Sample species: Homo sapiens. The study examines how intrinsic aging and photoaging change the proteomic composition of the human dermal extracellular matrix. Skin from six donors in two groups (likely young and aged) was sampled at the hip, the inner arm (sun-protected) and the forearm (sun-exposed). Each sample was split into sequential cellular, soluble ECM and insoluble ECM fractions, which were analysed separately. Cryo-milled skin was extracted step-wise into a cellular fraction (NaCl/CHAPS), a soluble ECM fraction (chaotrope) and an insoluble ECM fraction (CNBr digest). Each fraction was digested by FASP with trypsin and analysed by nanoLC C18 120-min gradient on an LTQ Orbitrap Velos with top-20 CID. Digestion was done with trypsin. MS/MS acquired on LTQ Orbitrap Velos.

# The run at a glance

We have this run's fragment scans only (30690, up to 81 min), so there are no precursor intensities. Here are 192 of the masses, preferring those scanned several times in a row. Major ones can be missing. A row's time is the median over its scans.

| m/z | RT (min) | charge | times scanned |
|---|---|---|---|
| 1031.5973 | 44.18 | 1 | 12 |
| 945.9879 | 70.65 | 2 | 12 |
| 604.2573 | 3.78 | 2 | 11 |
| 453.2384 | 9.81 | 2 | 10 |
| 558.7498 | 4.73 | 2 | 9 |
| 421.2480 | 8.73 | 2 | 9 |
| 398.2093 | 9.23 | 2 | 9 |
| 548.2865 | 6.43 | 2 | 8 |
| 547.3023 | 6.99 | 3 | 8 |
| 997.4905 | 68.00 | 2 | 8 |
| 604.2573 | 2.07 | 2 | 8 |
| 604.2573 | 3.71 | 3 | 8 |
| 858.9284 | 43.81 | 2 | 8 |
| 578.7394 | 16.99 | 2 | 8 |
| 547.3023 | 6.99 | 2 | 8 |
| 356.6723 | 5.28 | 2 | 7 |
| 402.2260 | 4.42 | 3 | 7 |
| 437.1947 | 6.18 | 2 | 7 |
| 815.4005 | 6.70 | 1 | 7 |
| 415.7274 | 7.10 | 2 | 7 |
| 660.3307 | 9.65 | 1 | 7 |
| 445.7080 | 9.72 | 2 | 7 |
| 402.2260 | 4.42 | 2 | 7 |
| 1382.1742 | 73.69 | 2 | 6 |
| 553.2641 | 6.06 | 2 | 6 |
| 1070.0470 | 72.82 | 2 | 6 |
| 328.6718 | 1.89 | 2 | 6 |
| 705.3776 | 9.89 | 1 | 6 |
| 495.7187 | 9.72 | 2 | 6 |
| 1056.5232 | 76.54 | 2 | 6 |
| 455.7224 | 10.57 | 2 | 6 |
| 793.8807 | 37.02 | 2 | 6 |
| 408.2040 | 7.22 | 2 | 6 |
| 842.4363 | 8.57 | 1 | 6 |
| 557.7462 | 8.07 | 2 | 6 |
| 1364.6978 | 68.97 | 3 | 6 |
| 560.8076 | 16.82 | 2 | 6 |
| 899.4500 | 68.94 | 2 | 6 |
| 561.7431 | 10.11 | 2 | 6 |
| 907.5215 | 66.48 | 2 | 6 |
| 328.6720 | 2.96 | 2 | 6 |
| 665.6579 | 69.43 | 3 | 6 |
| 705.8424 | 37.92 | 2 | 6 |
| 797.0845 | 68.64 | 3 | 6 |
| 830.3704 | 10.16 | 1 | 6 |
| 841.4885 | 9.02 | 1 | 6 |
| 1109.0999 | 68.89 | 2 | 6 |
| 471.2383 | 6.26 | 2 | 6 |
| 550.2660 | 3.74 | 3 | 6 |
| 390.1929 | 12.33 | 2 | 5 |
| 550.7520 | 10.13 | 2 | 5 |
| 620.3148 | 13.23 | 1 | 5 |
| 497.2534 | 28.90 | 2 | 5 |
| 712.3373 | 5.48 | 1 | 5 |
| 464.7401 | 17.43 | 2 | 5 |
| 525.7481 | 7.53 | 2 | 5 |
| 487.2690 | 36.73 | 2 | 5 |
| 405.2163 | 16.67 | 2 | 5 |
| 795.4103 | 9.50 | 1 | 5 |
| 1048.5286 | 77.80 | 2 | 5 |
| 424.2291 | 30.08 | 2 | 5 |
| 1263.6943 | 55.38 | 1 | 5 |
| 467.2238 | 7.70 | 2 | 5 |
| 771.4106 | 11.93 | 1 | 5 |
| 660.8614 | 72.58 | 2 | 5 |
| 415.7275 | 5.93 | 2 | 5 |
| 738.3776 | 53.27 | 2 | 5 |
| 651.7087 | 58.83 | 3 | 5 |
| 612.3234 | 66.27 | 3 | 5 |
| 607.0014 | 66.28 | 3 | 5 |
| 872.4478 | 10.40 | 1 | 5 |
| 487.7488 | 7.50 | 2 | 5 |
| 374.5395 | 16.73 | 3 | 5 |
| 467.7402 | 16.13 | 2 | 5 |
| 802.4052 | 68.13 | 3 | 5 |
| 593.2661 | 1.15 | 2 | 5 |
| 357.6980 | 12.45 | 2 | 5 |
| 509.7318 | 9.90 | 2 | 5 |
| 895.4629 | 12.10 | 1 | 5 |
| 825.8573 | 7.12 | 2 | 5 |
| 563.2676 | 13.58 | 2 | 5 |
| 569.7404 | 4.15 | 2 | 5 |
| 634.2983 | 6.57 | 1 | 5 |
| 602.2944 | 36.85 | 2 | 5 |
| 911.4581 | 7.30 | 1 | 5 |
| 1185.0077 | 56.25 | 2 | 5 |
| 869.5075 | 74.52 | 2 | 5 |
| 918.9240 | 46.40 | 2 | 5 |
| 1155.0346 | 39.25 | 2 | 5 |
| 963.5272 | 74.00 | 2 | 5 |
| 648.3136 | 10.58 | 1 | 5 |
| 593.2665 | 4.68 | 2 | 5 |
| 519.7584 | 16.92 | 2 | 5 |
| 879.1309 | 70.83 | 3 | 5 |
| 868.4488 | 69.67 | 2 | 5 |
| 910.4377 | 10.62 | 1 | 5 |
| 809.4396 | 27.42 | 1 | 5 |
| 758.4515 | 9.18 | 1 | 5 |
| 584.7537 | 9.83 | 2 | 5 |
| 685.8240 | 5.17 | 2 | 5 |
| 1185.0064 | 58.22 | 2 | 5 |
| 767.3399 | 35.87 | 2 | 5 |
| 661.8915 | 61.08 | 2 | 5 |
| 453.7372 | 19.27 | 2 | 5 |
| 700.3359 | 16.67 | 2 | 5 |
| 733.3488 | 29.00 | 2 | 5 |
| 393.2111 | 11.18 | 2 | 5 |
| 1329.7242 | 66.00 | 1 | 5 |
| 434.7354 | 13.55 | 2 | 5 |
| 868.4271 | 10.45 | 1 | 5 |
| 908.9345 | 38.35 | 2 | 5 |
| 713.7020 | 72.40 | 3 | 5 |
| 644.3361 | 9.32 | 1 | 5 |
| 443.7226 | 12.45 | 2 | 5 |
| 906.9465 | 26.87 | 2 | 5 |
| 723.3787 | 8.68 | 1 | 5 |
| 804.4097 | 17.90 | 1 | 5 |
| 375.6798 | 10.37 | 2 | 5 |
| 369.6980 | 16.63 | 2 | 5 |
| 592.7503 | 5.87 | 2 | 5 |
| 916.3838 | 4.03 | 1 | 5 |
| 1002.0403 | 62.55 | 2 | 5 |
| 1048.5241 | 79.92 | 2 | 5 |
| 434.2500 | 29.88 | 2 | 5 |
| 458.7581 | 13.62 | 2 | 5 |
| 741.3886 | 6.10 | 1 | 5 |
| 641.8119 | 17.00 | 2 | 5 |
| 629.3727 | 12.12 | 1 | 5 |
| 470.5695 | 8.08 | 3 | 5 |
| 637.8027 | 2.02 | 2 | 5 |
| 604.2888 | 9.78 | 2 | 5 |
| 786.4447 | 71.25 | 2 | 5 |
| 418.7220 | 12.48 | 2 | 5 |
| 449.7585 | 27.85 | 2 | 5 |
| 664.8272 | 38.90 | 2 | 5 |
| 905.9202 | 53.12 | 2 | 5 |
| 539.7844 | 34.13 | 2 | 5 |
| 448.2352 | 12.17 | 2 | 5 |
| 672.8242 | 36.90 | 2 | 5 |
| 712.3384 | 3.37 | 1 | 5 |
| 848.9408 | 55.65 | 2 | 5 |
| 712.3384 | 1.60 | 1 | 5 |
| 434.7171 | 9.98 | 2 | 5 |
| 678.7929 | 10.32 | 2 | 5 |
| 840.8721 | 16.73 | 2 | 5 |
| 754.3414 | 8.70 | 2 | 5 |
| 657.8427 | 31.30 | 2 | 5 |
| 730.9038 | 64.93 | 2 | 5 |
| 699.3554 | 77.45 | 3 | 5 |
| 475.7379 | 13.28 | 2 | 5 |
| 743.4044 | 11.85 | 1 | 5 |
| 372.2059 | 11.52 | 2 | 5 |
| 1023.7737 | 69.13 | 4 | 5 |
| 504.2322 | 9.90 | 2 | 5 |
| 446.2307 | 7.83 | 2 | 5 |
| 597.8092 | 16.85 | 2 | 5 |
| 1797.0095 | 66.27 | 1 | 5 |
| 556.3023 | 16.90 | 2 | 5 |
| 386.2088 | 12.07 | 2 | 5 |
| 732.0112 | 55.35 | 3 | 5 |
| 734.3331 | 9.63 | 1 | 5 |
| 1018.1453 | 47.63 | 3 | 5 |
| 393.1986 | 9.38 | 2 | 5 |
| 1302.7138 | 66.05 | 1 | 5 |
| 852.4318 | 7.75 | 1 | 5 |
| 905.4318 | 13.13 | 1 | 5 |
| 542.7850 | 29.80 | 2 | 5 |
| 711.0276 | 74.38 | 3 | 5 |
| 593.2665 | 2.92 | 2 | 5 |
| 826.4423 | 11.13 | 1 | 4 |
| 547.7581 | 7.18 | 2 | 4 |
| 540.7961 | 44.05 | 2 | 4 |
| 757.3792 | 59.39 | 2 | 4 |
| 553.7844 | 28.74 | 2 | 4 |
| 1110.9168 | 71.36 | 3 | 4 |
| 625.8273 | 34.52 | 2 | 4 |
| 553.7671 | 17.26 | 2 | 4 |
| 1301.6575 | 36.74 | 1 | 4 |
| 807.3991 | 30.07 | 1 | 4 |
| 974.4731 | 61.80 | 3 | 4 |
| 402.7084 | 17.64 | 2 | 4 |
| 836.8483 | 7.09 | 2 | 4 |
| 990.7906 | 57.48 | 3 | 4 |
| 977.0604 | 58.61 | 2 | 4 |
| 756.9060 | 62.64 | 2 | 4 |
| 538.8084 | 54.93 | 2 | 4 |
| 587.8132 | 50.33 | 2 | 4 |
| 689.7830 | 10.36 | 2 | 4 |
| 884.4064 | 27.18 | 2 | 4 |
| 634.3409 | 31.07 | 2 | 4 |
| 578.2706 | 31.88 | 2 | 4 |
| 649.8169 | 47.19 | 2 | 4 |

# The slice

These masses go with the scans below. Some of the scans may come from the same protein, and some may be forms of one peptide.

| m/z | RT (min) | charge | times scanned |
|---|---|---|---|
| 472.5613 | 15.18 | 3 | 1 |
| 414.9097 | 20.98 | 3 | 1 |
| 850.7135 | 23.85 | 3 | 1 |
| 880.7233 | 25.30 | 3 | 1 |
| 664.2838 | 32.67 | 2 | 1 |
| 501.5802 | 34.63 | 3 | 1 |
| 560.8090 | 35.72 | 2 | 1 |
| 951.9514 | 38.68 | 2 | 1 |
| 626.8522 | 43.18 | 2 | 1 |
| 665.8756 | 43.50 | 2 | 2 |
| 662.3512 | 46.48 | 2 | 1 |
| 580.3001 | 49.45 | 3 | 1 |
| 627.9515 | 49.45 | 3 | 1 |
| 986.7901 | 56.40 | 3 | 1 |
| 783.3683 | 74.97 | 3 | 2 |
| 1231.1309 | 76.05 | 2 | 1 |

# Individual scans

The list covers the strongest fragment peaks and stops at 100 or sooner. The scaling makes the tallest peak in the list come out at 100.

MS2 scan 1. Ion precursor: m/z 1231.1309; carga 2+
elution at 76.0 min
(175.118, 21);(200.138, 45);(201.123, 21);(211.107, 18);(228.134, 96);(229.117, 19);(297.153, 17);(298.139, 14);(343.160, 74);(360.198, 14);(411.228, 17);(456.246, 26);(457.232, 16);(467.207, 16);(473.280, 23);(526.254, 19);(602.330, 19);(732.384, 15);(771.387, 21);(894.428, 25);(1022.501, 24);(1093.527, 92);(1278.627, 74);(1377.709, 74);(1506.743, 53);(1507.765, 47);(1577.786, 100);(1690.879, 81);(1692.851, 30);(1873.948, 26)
First choice: NLDLDSIIAEVK[+57.0215]AQYEEIANR (confidence 90%)
Protein: Keratin, type II cytoskeletal 5 (KRT5, P13647) (or a close relative)
Interpreted peaks:
175.118 → y1
200.138 → a2
201.123 → internal-SI
211.107 → b2-NH3
228.134 → b2
229.117 → internal-LD
343.160 → b3
360.198 → y3
456.246 → b4
457.232 → internal-LDLD
473.280 → y4
602.330 → y5
771.387 → b7
894.428 → y7
1022.501 → y8
1093.527 → y9
1278.627 → y10
1377.709 → y11
1506.743 → y12
1577.786 → y13
1690.879 → y14
1873.948 → y16-NH3

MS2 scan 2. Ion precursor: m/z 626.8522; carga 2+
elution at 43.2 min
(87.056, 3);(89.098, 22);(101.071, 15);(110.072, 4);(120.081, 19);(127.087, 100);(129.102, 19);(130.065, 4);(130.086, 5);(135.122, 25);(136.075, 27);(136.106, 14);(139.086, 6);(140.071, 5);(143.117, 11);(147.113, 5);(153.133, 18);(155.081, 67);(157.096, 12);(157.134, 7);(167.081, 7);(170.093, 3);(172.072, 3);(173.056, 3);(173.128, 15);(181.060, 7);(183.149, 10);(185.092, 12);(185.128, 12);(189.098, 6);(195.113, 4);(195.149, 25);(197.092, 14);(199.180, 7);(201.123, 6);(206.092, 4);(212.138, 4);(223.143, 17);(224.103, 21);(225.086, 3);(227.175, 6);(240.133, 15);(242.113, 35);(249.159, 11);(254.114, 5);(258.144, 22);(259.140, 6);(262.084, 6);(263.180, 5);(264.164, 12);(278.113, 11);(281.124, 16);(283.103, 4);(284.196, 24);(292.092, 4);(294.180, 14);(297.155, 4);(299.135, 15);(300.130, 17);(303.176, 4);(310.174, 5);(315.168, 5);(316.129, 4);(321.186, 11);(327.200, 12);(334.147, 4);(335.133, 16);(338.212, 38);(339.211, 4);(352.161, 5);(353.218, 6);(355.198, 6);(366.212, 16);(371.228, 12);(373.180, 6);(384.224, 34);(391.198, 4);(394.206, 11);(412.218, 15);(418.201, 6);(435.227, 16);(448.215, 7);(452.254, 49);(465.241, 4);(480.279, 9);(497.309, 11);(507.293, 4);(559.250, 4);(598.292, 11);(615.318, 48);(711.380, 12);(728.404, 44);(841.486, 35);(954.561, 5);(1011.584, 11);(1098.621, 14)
First choice: GPSGLLLYNGQK[+6.0201] (confidence 99%)
Protein: Agrin (AGRN, O00468)
Interpreted peaks:
87.056 → Imm-N
101.071 → Imm-Q
127.087 → a2
135.122 → y1-H2O
136.075 → Imm-Y
136.106 → y1-NH3
153.133 → y1
155.081 → b2
157.096 → internal-PS-CO
167.081 → internal-PS-H2O
172.072 → internal-NG
185.092 → internal-PS
199.180 → internal-LL-CO
224.103 → b3-H2O
227.175 → internal-LL
240.133 → internal-SGL-H2O
242.113 → b3
258.144 → internal-SGL
263.180 → y2-H2O
264.164 → y2-NH3
278.113 → internal-YN
281.124 → b4-H2O
284.196 → internal-GLL
299.135 → b4
300.130 → internal-NGQ
321.186 → y3-NH3
335.133 → internal-YNG
338.212 → y3
355.198 → internal-PSGL
371.228 → internal-SGLL
384.224 → a5
391.198 → internal-LYN
394.206 → b5-H2O
412.218 → b5
435.227 → y4-NH3
448.215 → internal-LYNG
452.254 → y4
507.293 → b6-H2O
598.292 → y5-NH3
615.318 → y5
711.380 → y6-NH3
728.404 → y6
841.486 → y7
954.561 → y8
1011.584 → y9
1098.621 → y10

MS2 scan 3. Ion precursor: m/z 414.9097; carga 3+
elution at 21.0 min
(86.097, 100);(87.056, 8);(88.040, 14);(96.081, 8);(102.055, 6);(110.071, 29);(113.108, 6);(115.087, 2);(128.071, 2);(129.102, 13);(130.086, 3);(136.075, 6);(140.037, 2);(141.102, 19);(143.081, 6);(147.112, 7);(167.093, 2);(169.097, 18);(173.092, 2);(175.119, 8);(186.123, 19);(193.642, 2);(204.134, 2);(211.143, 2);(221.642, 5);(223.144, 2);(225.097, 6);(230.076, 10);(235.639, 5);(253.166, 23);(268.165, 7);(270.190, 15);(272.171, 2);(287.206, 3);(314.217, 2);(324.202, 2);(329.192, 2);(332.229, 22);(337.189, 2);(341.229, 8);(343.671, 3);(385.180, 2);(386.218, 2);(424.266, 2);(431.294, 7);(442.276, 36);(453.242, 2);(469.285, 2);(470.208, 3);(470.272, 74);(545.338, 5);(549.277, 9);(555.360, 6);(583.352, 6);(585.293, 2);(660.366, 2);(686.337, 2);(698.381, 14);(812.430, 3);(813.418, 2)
First choice: LRAEIDNVK[+57.0215]K (confidence 75%)
Protein: Keratin, type II cytoskeletal 5 (KRT5, P13647) (or a close relative), if the peptide is right
Interpreted peaks:
86.097 → Imm-L/I
87.056 → Imm-N
88.040 → Imm-D
102.055 → Imm-E
129.102 → y1-H2O
130.086 → y1-NH3
147.112 → y1
230.076 → internal-DN
235.639 → b4++
253.166 → b2-NH3
270.190 → b2
314.217 → y2-H2O
324.202 → b3-NH3
332.229 → y2
341.229 → b3
431.294 → y3
442.276 → a4
453.242 → b4-NH3
470.272 → b4
545.338 → y4
555.360 → a5
583.352 → b5
660.366 → y5
698.381 → b6
812.430 → b7

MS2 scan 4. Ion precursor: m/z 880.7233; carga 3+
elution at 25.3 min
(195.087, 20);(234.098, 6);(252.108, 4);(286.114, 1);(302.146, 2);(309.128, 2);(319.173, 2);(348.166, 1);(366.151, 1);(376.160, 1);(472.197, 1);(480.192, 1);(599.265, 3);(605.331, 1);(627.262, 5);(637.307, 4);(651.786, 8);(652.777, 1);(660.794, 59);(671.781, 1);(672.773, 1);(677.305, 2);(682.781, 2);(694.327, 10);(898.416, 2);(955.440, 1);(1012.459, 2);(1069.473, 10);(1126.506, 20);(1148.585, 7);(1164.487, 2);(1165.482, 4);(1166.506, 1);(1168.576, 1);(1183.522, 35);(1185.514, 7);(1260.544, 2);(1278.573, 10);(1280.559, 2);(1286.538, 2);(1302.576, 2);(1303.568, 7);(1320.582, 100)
First choice: unknown

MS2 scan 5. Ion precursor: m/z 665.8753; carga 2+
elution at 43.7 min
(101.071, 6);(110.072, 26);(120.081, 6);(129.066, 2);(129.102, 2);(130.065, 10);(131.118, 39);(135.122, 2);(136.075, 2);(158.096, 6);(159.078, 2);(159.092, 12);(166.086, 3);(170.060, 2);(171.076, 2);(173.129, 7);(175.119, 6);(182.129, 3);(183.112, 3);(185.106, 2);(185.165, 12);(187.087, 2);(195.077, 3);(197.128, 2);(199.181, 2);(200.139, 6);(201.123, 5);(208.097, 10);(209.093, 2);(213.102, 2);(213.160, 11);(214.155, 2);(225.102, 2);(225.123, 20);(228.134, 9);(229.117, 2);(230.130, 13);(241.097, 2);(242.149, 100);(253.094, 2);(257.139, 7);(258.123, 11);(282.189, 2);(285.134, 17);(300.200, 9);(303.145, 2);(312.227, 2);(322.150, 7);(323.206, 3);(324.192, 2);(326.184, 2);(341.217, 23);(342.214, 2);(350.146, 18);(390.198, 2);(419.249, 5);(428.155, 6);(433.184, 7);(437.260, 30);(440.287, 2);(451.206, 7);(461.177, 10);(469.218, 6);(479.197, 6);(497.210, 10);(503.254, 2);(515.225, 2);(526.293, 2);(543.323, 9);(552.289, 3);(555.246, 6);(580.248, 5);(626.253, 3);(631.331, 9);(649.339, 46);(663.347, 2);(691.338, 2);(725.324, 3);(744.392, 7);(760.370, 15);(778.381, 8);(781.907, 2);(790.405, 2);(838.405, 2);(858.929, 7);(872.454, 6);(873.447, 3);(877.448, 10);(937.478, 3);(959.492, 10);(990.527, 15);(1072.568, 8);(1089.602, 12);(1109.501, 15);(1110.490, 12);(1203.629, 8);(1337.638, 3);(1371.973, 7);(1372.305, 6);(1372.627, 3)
First choice: IQVLVEPDHFK[+6.0201] (confidence 99%)
Protein: Galectin-3 (LGALS3, P17931)
Interpreted peaks:
101.071 → Imm-Q
110.072 → Imm-H
120.081 → Imm-F
135.122 → y1-H2O
185.165 → internal-VL-CO
200.139 → internal-QV-CO
201.123 → internal-VE-CO
213.160 → internal-VL
214.155 → a2
225.123 → b2-NH3
228.134 → internal-QV
229.117 → internal-VE
242.149 → b2
253.094 → internal-DH
257.139 → internal-HF-CO
282.189 → y2-H2O
285.134 → internal-HF
300.200 → y2
312.227 → internal-VLV
323.206 → b3-H2O
324.192 → b3-NH3
341.217 → b3
350.146 → internal-PDH
419.249 → y3-H2O
437.260 → y3
440.287 → internal-QVLV
497.210 → internal-PDHF
552.289 → y4
631.331 → y5-H2O
649.339 → y5
760.370 → y6-H2O
778.381 → y6
877.448 → y7
990.527 → y8
1072.568 → y9-NH3
1089.602 → y9

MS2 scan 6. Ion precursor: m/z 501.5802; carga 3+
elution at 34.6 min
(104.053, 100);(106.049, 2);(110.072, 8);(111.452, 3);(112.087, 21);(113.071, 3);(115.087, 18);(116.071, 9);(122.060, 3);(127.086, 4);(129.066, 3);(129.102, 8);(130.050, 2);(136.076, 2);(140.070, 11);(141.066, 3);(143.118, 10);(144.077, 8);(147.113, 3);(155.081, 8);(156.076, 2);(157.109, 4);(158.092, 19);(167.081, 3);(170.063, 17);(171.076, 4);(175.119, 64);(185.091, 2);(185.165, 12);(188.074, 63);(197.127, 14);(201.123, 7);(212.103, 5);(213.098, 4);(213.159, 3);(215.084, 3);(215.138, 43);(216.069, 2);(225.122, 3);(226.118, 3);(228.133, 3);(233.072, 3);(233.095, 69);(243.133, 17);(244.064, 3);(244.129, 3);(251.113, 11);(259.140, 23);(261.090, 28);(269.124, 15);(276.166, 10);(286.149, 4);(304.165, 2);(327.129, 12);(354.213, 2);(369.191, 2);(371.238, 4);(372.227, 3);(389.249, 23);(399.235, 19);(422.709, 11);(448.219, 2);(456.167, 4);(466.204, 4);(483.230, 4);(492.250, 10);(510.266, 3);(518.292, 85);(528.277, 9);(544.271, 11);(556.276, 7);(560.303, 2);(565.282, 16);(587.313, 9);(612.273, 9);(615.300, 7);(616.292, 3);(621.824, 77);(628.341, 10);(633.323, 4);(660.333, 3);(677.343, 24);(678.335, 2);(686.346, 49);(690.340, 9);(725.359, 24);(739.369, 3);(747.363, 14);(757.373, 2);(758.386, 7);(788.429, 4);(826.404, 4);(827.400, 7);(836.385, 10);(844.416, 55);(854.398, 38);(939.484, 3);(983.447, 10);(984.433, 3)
First choice: MELERPGGN[+0.9840]EITR (confidence 99%)
Protein: Fibrinogen alpha chain (FGA, P02671)
Interpreted peaks:
104.053 → Imm-M
112.087 → Imm-R-NH3
127.086 → internal-PG-CO
155.081 → internal-PG
157.109 → y1-H2O
158.092 → y1-NH3
175.119 → y1
197.127 → internal-IT-H2O
212.103 → internal-PGG
215.138 → internal-IT
225.122 → internal-EL-H2O
233.095 → a2
243.133 → internal-EL
259.140 → y2-NH3
261.090 → b2
276.166 → y2
286.149 → internal-ER
327.129 → internal-PGGN[+0.9840]
371.238 → y3-H2O
372.227 → y3-NH3
389.249 → y3
399.235 → internal-LER
422.709 → y8++
492.250 → y9-NH3++
518.292 → y4
528.277 → internal-ELER
556.276 → y10-H2O++
565.282 → y10++
616.292 → y5-NH3
621.824 → y11++
633.323 → y5
677.343 → y12-H2O++
686.346 → y12++
690.340 → y6
747.363 → y7
826.404 → y8-H2O
844.416 → y8

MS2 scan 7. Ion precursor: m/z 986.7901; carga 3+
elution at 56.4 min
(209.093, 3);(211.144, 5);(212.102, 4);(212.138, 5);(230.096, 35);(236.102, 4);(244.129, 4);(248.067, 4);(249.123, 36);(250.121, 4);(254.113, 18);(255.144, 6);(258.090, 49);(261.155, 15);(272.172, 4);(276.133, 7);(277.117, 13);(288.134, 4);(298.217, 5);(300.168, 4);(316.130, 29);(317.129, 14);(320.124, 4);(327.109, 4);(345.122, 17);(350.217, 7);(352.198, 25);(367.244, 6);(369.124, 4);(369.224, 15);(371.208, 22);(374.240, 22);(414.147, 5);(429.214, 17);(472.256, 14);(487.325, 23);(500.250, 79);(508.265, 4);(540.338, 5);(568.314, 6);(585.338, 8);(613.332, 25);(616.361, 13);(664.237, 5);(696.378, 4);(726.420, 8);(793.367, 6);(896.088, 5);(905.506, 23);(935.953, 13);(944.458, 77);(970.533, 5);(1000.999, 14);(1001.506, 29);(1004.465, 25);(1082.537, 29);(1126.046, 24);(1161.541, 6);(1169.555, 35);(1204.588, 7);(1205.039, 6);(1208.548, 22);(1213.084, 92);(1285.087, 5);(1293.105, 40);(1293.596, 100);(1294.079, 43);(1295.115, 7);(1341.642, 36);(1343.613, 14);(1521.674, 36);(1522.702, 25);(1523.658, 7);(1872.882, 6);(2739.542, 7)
First choice: FEPC[+57.0215]SSSYLPLRPSEGFPNYC[+57.0215]TPPR (confidence 99%)
Protein: Keratinocyte proline-rich protein (KPRP, Q5T749) (or a close relative)
Interpreted peaks:
211.144 → internal-LP
212.102 → internal-PN
230.096 → internal-PC[+57.0215]-CO
249.123 → a2
255.144 → y2-NH3
258.090 → internal-PC[+57.0215]
272.172 → y2
277.117 → b2
345.122 → internal-PC[+57.0215]S
352.198 → y3-NH3
367.244 → internal-PLR
369.224 → y3
793.367 → y6
935.953 → y16-NH3++
944.458 → y16++
1000.999 → y17++
1001.506 → y17++ iso1
1004.465 → y8
1082.537 → y18++
1126.046 → y19++
1169.555 → y20++
1204.588 → y21-NH3++
1208.548 → y10
1213.084 → y21++
1293.105 → y22++
1293.596 → y22++ iso1
1341.642 → y23++
1521.674 → y13

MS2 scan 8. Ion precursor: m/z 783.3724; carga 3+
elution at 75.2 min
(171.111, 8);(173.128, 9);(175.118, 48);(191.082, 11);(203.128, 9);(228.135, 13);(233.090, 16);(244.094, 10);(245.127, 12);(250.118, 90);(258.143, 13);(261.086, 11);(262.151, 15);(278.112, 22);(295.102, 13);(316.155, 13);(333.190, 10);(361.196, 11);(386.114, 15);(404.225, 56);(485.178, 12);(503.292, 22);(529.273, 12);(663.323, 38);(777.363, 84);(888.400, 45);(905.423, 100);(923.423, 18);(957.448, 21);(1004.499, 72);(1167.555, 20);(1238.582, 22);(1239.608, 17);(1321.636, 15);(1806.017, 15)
First choice: NYSGLIDSLM[+15.9949]AYVQNC[+57.0215]VAASR (confidence 99%)
Protein: Plakophilin-1 (PKP1, Q13835)
Interpreted peaks:
171.111 → internal-GL
175.118 → y1
228.135 → internal-VQ
245.127 → y2-NH3
250.118 → a2
258.143 → internal-SGL
261.086 → b2-NH3
262.151 → y2
278.112 → b2
333.190 → y3
404.225 → y4
503.292 → y5
663.323 → y6
777.363 → y7
888.400 → y8-NH3
905.423 → y8
1004.499 → y9
1167.555 → y10
1238.582 → y11
1321.636 → y12-CH4SO

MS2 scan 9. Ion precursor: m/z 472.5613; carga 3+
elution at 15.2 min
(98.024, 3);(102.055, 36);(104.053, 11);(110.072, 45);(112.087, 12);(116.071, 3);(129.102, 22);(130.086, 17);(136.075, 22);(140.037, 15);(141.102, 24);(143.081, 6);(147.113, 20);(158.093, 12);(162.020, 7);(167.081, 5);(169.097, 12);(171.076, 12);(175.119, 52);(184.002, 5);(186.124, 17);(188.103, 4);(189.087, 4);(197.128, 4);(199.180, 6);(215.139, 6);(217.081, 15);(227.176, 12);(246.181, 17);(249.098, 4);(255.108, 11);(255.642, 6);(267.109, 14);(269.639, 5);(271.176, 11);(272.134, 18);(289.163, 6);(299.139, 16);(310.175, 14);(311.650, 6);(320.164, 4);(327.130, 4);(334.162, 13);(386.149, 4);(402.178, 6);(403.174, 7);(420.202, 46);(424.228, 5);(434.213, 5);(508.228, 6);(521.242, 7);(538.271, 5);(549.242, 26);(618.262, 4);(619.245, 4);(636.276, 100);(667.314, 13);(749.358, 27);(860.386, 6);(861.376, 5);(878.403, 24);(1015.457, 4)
First choice: [+57.0215]-NTKHEISEMNR (confidence 65%) / NTK[+57.0215]HEISEMNR (confidence 10%)
Protein: Keratin, type II cytoskeletal 5 (KRT5, P13647) (or a close relative), if the peptide is right
Interpreted peaks for the leading candidate:
102.055 → Imm-E
104.053 → Imm-M
110.072 → Imm-H
112.087 → Imm-R-NH3
158.093 → y1-NH3
175.119 → y1
189.087 → internal-SE-CO
217.081 → internal-SE
249.098 → internal-HE-H2O
255.108 → b2-H2O
267.109 → internal-HE
269.639 → b4++
272.134 → y2-NH3
289.163 → y2
334.162 → b5++
403.174 → y3-NH3
420.202 → y3
434.213 → b7++
508.228 → y8++
521.242 → b4-NH3
538.271 → b4
549.242 → y4
618.262 → y5-H2O
619.245 → y5-NH3
636.276 → y5
667.314 → b5
749.358 → y6
860.386 → y7-H2O
861.376 → y7-NH3
878.403 → y7
1015.457 → y8

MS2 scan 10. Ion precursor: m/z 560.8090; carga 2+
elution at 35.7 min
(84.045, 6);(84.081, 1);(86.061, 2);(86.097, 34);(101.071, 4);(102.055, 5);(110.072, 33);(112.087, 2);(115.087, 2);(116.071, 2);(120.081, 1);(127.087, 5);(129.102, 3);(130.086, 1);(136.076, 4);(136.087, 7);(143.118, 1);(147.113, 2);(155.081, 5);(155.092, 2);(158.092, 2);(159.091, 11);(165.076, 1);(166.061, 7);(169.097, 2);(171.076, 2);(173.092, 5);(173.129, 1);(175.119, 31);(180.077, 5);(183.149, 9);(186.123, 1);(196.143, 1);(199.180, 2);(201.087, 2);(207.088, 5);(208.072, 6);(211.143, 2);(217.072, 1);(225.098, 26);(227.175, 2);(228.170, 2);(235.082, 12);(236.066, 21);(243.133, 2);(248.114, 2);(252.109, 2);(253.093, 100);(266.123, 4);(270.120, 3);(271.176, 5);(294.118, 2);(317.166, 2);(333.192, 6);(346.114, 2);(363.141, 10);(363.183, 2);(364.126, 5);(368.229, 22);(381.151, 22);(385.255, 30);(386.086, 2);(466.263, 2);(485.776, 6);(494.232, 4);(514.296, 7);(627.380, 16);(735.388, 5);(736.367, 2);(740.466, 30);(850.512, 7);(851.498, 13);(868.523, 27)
First choice: DHQLLEPIR (confidence 99%)
Protein: Tripartite motif-containing protein 29 (TRIM29, Q14134)
Interpreted peaks:
84.045 → Imm-E-H2O
86.097 → Imm-L/I
101.071 → Imm-Q
102.055 → Imm-E
110.072 → Imm-H
112.087 → Imm-R-NH3
158.092 → y1-NH3
175.119 → y1
183.149 → internal-PI-CO
199.180 → internal-LL-CO
211.143 → internal-PI
225.098 → a2
227.175 → internal-LL
235.082 → b2-H2O
243.133 → internal-LE
253.093 → b2
266.123 → internal-HQ
271.176 → y2-NH3
363.141 → b3-H2O
364.126 → b3-NH3
368.229 → y3-NH3
381.151 → b3
385.255 → y3
494.232 → b4
514.296 → y4
627.380 → y5
736.367 → b6
740.466 → y6
850.512 → y7-H2O
851.498 → y7-NH3
868.523 → y7

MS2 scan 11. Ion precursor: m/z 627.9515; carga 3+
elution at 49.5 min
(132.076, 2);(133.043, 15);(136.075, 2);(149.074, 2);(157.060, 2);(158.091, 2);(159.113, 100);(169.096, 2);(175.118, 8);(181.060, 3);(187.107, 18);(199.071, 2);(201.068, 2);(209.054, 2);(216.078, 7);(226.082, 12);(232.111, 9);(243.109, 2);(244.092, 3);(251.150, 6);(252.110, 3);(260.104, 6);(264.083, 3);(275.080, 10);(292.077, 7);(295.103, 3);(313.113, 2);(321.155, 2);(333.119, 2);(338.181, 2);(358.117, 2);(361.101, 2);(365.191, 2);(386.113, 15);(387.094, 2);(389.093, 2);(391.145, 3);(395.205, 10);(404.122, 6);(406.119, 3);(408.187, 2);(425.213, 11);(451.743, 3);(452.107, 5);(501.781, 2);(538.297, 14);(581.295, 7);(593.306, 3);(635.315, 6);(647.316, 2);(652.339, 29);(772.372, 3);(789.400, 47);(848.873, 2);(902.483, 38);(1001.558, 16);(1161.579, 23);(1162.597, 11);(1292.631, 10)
First choice: SVENC[+57.0215]MC[+57.0215]VLHNLSYR (confidence 99%)
Protein: Plakophilin-1 (PKP1, Q13835)
Interpreted peaks:
133.043 → Imm-C(cam)
136.075 → Imm-Y
158.091 → y1-NH3
159.113 → a2
169.096 → b2-H2O
175.118 → y1
187.107 → b2
226.082 → internal-EN-H2O
232.111 → internal-C[+57.0215]V-CO
244.092 → internal-EN
251.150 → internal-LH
252.110 → internal-HN
260.104 → internal-C[+57.0215]V
264.083 → internal-C[+57.0215]M-CO
275.080 → internal-NC[+57.0215]
292.077 → internal-C[+57.0215]M
321.155 → y2-NH3
338.181 → y2
365.191 → internal-LHN
386.113 → internal-ENC[+57.0215]-H2O
391.145 → internal-MC[+57.0215]V
395.205 → y6++
404.122 → internal-ENC[+57.0215]
406.119 → internal-NC[+57.0215]M
408.187 → y3-NH3
425.213 → y3
451.743 → y7++
452.107 → internal-C[+57.0215]MC[+57.0215]
538.297 → y4
581.295 → y9++
635.315 → y5-NH3
652.339 → y5
772.372 → y6-NH3
789.400 → y6
902.483 → y7
1001.558 → y8
1161.579 → y9
1292.631 → y10

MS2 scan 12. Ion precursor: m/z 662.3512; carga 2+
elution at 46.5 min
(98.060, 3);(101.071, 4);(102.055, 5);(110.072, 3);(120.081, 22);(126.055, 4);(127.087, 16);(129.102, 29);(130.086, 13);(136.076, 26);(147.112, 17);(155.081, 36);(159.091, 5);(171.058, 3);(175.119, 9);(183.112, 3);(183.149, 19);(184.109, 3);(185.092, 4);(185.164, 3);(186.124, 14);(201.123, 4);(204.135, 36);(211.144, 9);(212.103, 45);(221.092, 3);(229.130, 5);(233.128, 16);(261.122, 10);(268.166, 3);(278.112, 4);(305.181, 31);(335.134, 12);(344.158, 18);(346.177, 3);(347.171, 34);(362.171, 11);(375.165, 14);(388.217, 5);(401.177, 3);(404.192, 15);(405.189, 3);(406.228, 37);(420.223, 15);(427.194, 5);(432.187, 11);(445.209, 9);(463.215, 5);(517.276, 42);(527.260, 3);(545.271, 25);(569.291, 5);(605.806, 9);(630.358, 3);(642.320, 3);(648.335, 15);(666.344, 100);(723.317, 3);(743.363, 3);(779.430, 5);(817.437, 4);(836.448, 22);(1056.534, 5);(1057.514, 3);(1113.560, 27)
First choice: LPGGYGLPYTTGK (confidence 99%)
Protein: Elastin (ELN, P15502)
Interpreted peaks:
127.087 → internal-PG-CO
129.102 → y1-H2O
130.086 → y1-NH3
136.076 → Imm-Y
147.112 → y1
155.081 → internal-PG
183.149 → a2
186.124 → y2-H2O
204.135 → y2
211.144 → b2
212.103 → internal-PGG
221.092 → internal-GY
233.128 → internal-PY-CO
261.122 → internal-PY
268.166 → b3
278.112 → internal-GGY
305.181 → y3
335.134 → internal-GGYG
344.158 → internal-PYT-H2O
362.171 → internal-PYT
375.165 → internal-PGGY
388.217 → y4-H2O
406.228 → y4
432.187 → internal-PGGYG
463.215 → internal-PYTT
517.276 → a6
527.260 → b6-H2O
545.271 → b6
569.291 → y5
605.806 → y12++
648.335 → y6-H2O
666.344 → y6
779.430 → y7
836.448 → y8
1056.534 → y10
1113.560 → y11

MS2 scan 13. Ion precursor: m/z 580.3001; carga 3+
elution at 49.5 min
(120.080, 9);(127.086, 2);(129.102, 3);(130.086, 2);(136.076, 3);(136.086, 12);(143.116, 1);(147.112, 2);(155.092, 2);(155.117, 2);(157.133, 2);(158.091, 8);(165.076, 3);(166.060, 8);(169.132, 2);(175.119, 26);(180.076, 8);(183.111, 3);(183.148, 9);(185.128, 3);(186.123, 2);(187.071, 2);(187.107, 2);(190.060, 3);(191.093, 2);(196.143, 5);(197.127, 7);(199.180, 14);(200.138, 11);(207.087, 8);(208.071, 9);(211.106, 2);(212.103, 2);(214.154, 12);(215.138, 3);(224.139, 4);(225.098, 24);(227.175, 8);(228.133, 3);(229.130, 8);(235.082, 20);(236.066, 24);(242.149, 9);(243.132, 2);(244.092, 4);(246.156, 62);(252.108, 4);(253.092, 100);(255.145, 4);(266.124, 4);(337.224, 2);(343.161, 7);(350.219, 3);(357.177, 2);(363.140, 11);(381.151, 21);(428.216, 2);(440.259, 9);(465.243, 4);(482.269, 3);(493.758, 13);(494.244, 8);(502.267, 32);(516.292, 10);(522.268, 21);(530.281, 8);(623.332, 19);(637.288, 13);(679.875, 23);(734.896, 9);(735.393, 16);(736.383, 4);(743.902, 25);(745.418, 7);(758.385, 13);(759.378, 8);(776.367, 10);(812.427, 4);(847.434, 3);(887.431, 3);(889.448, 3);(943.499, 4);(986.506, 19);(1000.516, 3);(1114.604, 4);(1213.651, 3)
Relative to scan 10, the neutral mass is about 618.28 Da heavier. Recurring here: that scan's b2, b3 and y1.
First choice: DHQLLEPIRDFEAR (confidence 99%)
Protein: Tripartite motif-containing protein 29 (TRIM29, Q14134)
Interpreted peaks:
120.080 → Imm-F
158.091 → y1-NH3
175.119 → y1
199.180 → internal-LL-CO
214.154 → internal-QL-CO
215.138 → internal-LE-CO
225.098 → a2
227.175 → internal-LL
229.130 → y2-NH3
235.082 → b2-H2O
242.149 → internal-QL
243.132 → internal-LE
246.156 → y2
253.092 → b2
266.124 → internal-HQ
363.140 → b3-H2O
381.151 → b3
465.243 → b8-NH3++
482.269 → internal-PIRD
493.758 → y8-NH3++
502.267 → y8++
522.268 → y4
623.332 → y10++
637.288 → y5
679.875 → y11++
734.896 → y12-H2O++
735.393 → y12-NH3++
743.902 → y12++
758.385 → internal-PIRDFE
776.367 → y6-NH3
812.427 → y13++
889.448 → y7-NH3
986.506 → y8-NH3

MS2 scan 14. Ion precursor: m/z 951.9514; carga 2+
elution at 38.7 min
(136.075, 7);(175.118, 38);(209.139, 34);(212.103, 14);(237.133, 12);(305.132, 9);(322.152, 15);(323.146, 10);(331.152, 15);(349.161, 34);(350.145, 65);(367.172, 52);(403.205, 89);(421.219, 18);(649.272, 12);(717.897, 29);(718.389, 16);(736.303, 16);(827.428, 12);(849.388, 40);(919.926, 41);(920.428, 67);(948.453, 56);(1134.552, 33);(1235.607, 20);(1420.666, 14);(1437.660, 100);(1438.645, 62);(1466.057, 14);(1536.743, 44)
First choice: QTHVSDTSVVLSMDNNR (confidence 99%)
Protein: Keratin, type II cytoskeletal 5 (KRT5, P13647) (or a close relative)
Interpreted peaks:
175.118 → y1
209.139 → internal-HV-CO
212.103 → b2-H2O
237.133 → internal-HV
349.161 → b3-H2O
350.145 → b3-NH3
367.172 → b3
403.205 → y3
649.272 → y5
736.303 → y6
849.388 → y7
948.453 → y8
1134.552 → y10
1235.607 → y11
1437.660 → y13
1536.743 → y14

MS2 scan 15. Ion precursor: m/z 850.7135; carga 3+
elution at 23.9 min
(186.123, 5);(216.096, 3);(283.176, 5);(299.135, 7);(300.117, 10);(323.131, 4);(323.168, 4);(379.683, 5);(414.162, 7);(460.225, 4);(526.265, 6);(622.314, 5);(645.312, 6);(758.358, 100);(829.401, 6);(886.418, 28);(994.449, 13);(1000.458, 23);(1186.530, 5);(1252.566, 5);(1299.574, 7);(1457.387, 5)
First choice: unidentified

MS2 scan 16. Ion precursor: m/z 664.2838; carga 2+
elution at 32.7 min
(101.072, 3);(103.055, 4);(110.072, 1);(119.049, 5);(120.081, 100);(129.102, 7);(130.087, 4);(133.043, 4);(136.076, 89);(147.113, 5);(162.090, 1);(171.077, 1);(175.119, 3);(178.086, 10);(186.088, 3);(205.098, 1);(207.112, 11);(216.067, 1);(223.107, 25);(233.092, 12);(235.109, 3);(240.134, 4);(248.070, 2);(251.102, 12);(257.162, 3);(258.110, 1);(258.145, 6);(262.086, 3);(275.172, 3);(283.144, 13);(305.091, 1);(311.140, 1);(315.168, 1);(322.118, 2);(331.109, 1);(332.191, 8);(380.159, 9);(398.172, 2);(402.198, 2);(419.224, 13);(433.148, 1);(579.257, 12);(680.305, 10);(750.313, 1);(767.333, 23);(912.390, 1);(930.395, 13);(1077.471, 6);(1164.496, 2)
First choice: YSFYSTC[+57.0215]SGQK (confidence 99%)
Protein: Plakophilin-1 (PKP1, Q13835)
Interpreted peaks:
101.072 → Imm-Q
120.081 → Imm-F
129.102 → y1-H2O
130.087 → y1-NH3
133.043 → Imm-C(cam)
136.076 → Imm-Y
147.113 → y1
186.088 → internal-GQ
207.112 → internal-SF-CO
223.107 → a2
233.092 → b2-H2O
235.109 → internal-SF
248.070 → internal-C[+57.0215]S
251.102 → b2
257.162 → y2-H2O
258.145 → y2-NH3
262.086 → internal-TC[+57.0215]
275.172 → y2
283.144 → internal-FY-CO
305.091 → internal-C[+57.0215]SG
311.140 → internal-FY
315.168 → y3-NH3
332.191 → y3
380.159 → b3-H2O
398.172 → b3
402.198 → y4-NH3
419.224 → y4
433.148 → internal-C[+57.0215]SGQ
579.257 → y5
680.305 → y6
750.313 → y7-NH3
767.333 → y7
912.390 → y8-H2O
930.395 → y8
1077.471 → y9
1164.496 → y10

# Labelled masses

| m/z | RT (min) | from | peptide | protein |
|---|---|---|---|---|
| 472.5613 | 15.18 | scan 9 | [+57.0215]-NTKHEISEMNR (uncertain) | KRT5 (or a close relative), if the peptide is right |
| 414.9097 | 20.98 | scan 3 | LRAEIDNVK[+57.0215]K (uncertain) | KRT5 (or a close relative), if the peptide is right |
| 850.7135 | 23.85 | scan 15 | not assigned | - |
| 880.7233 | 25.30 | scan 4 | not assigned | - |
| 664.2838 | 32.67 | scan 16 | YSFYSTC[+57.0215]SGQK | PKP1 |
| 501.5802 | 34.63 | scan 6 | MELERPGGN[+0.9840]EITR | FGA |
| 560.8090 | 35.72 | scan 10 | DHQLLEPIR | TRIM29 |
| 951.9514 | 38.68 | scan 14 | QTHVSDTSVVLSMDNNR | KRT5 (or a close relative) |
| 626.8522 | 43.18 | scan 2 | GPSGLLLYNGQK[+6.0201] | AGRN |
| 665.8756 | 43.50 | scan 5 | IQVLVEPDHFK[+6.0201] | LGALS3 |
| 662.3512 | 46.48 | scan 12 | LPGGYGLPYTTGK | ELN |
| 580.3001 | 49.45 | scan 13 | DHQLLEPIRDFEAR | TRIM29 |
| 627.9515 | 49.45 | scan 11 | SVENC[+57.0215]MC[+57.0215]VLHNLSYR | PKP1 |
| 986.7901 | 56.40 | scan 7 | FEPC[+57.0215]SSSYLPLRPSEGFPNYC[+57.0215]TPPR | KPRP (or a close relative) |
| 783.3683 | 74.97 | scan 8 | NYSGLIDSLM[+15.9949]AYVQNC[+57.0215]VAASR | PKP1 |
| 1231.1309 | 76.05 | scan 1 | NLDLDSIIAEVK[+57.0215]AQYEEIANR | KRT5 (or a close relative) |

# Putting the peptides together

- Scans 1 and 14: 2 peptides of Keratin, type II cytoskeletal 5 (KRT5, P13647). These scans cover residues 315-352 of its 590 residues. 1 of the peptides could also come from a close relative. Scans 3 and 9 may belong here too.
- Scans 8, 11 and 16: 3 peptides of Plakophilin-1 (PKP1, Q13835). These scans cover residues 184-194, 446-466 and 471-485 of its 747 residues.
- Scans 10 and 13: 2 peptides of Tripartite motif-containing protein 29 (TRIM29, Q14134). These scans cover residues 210-223 of its 588 residues.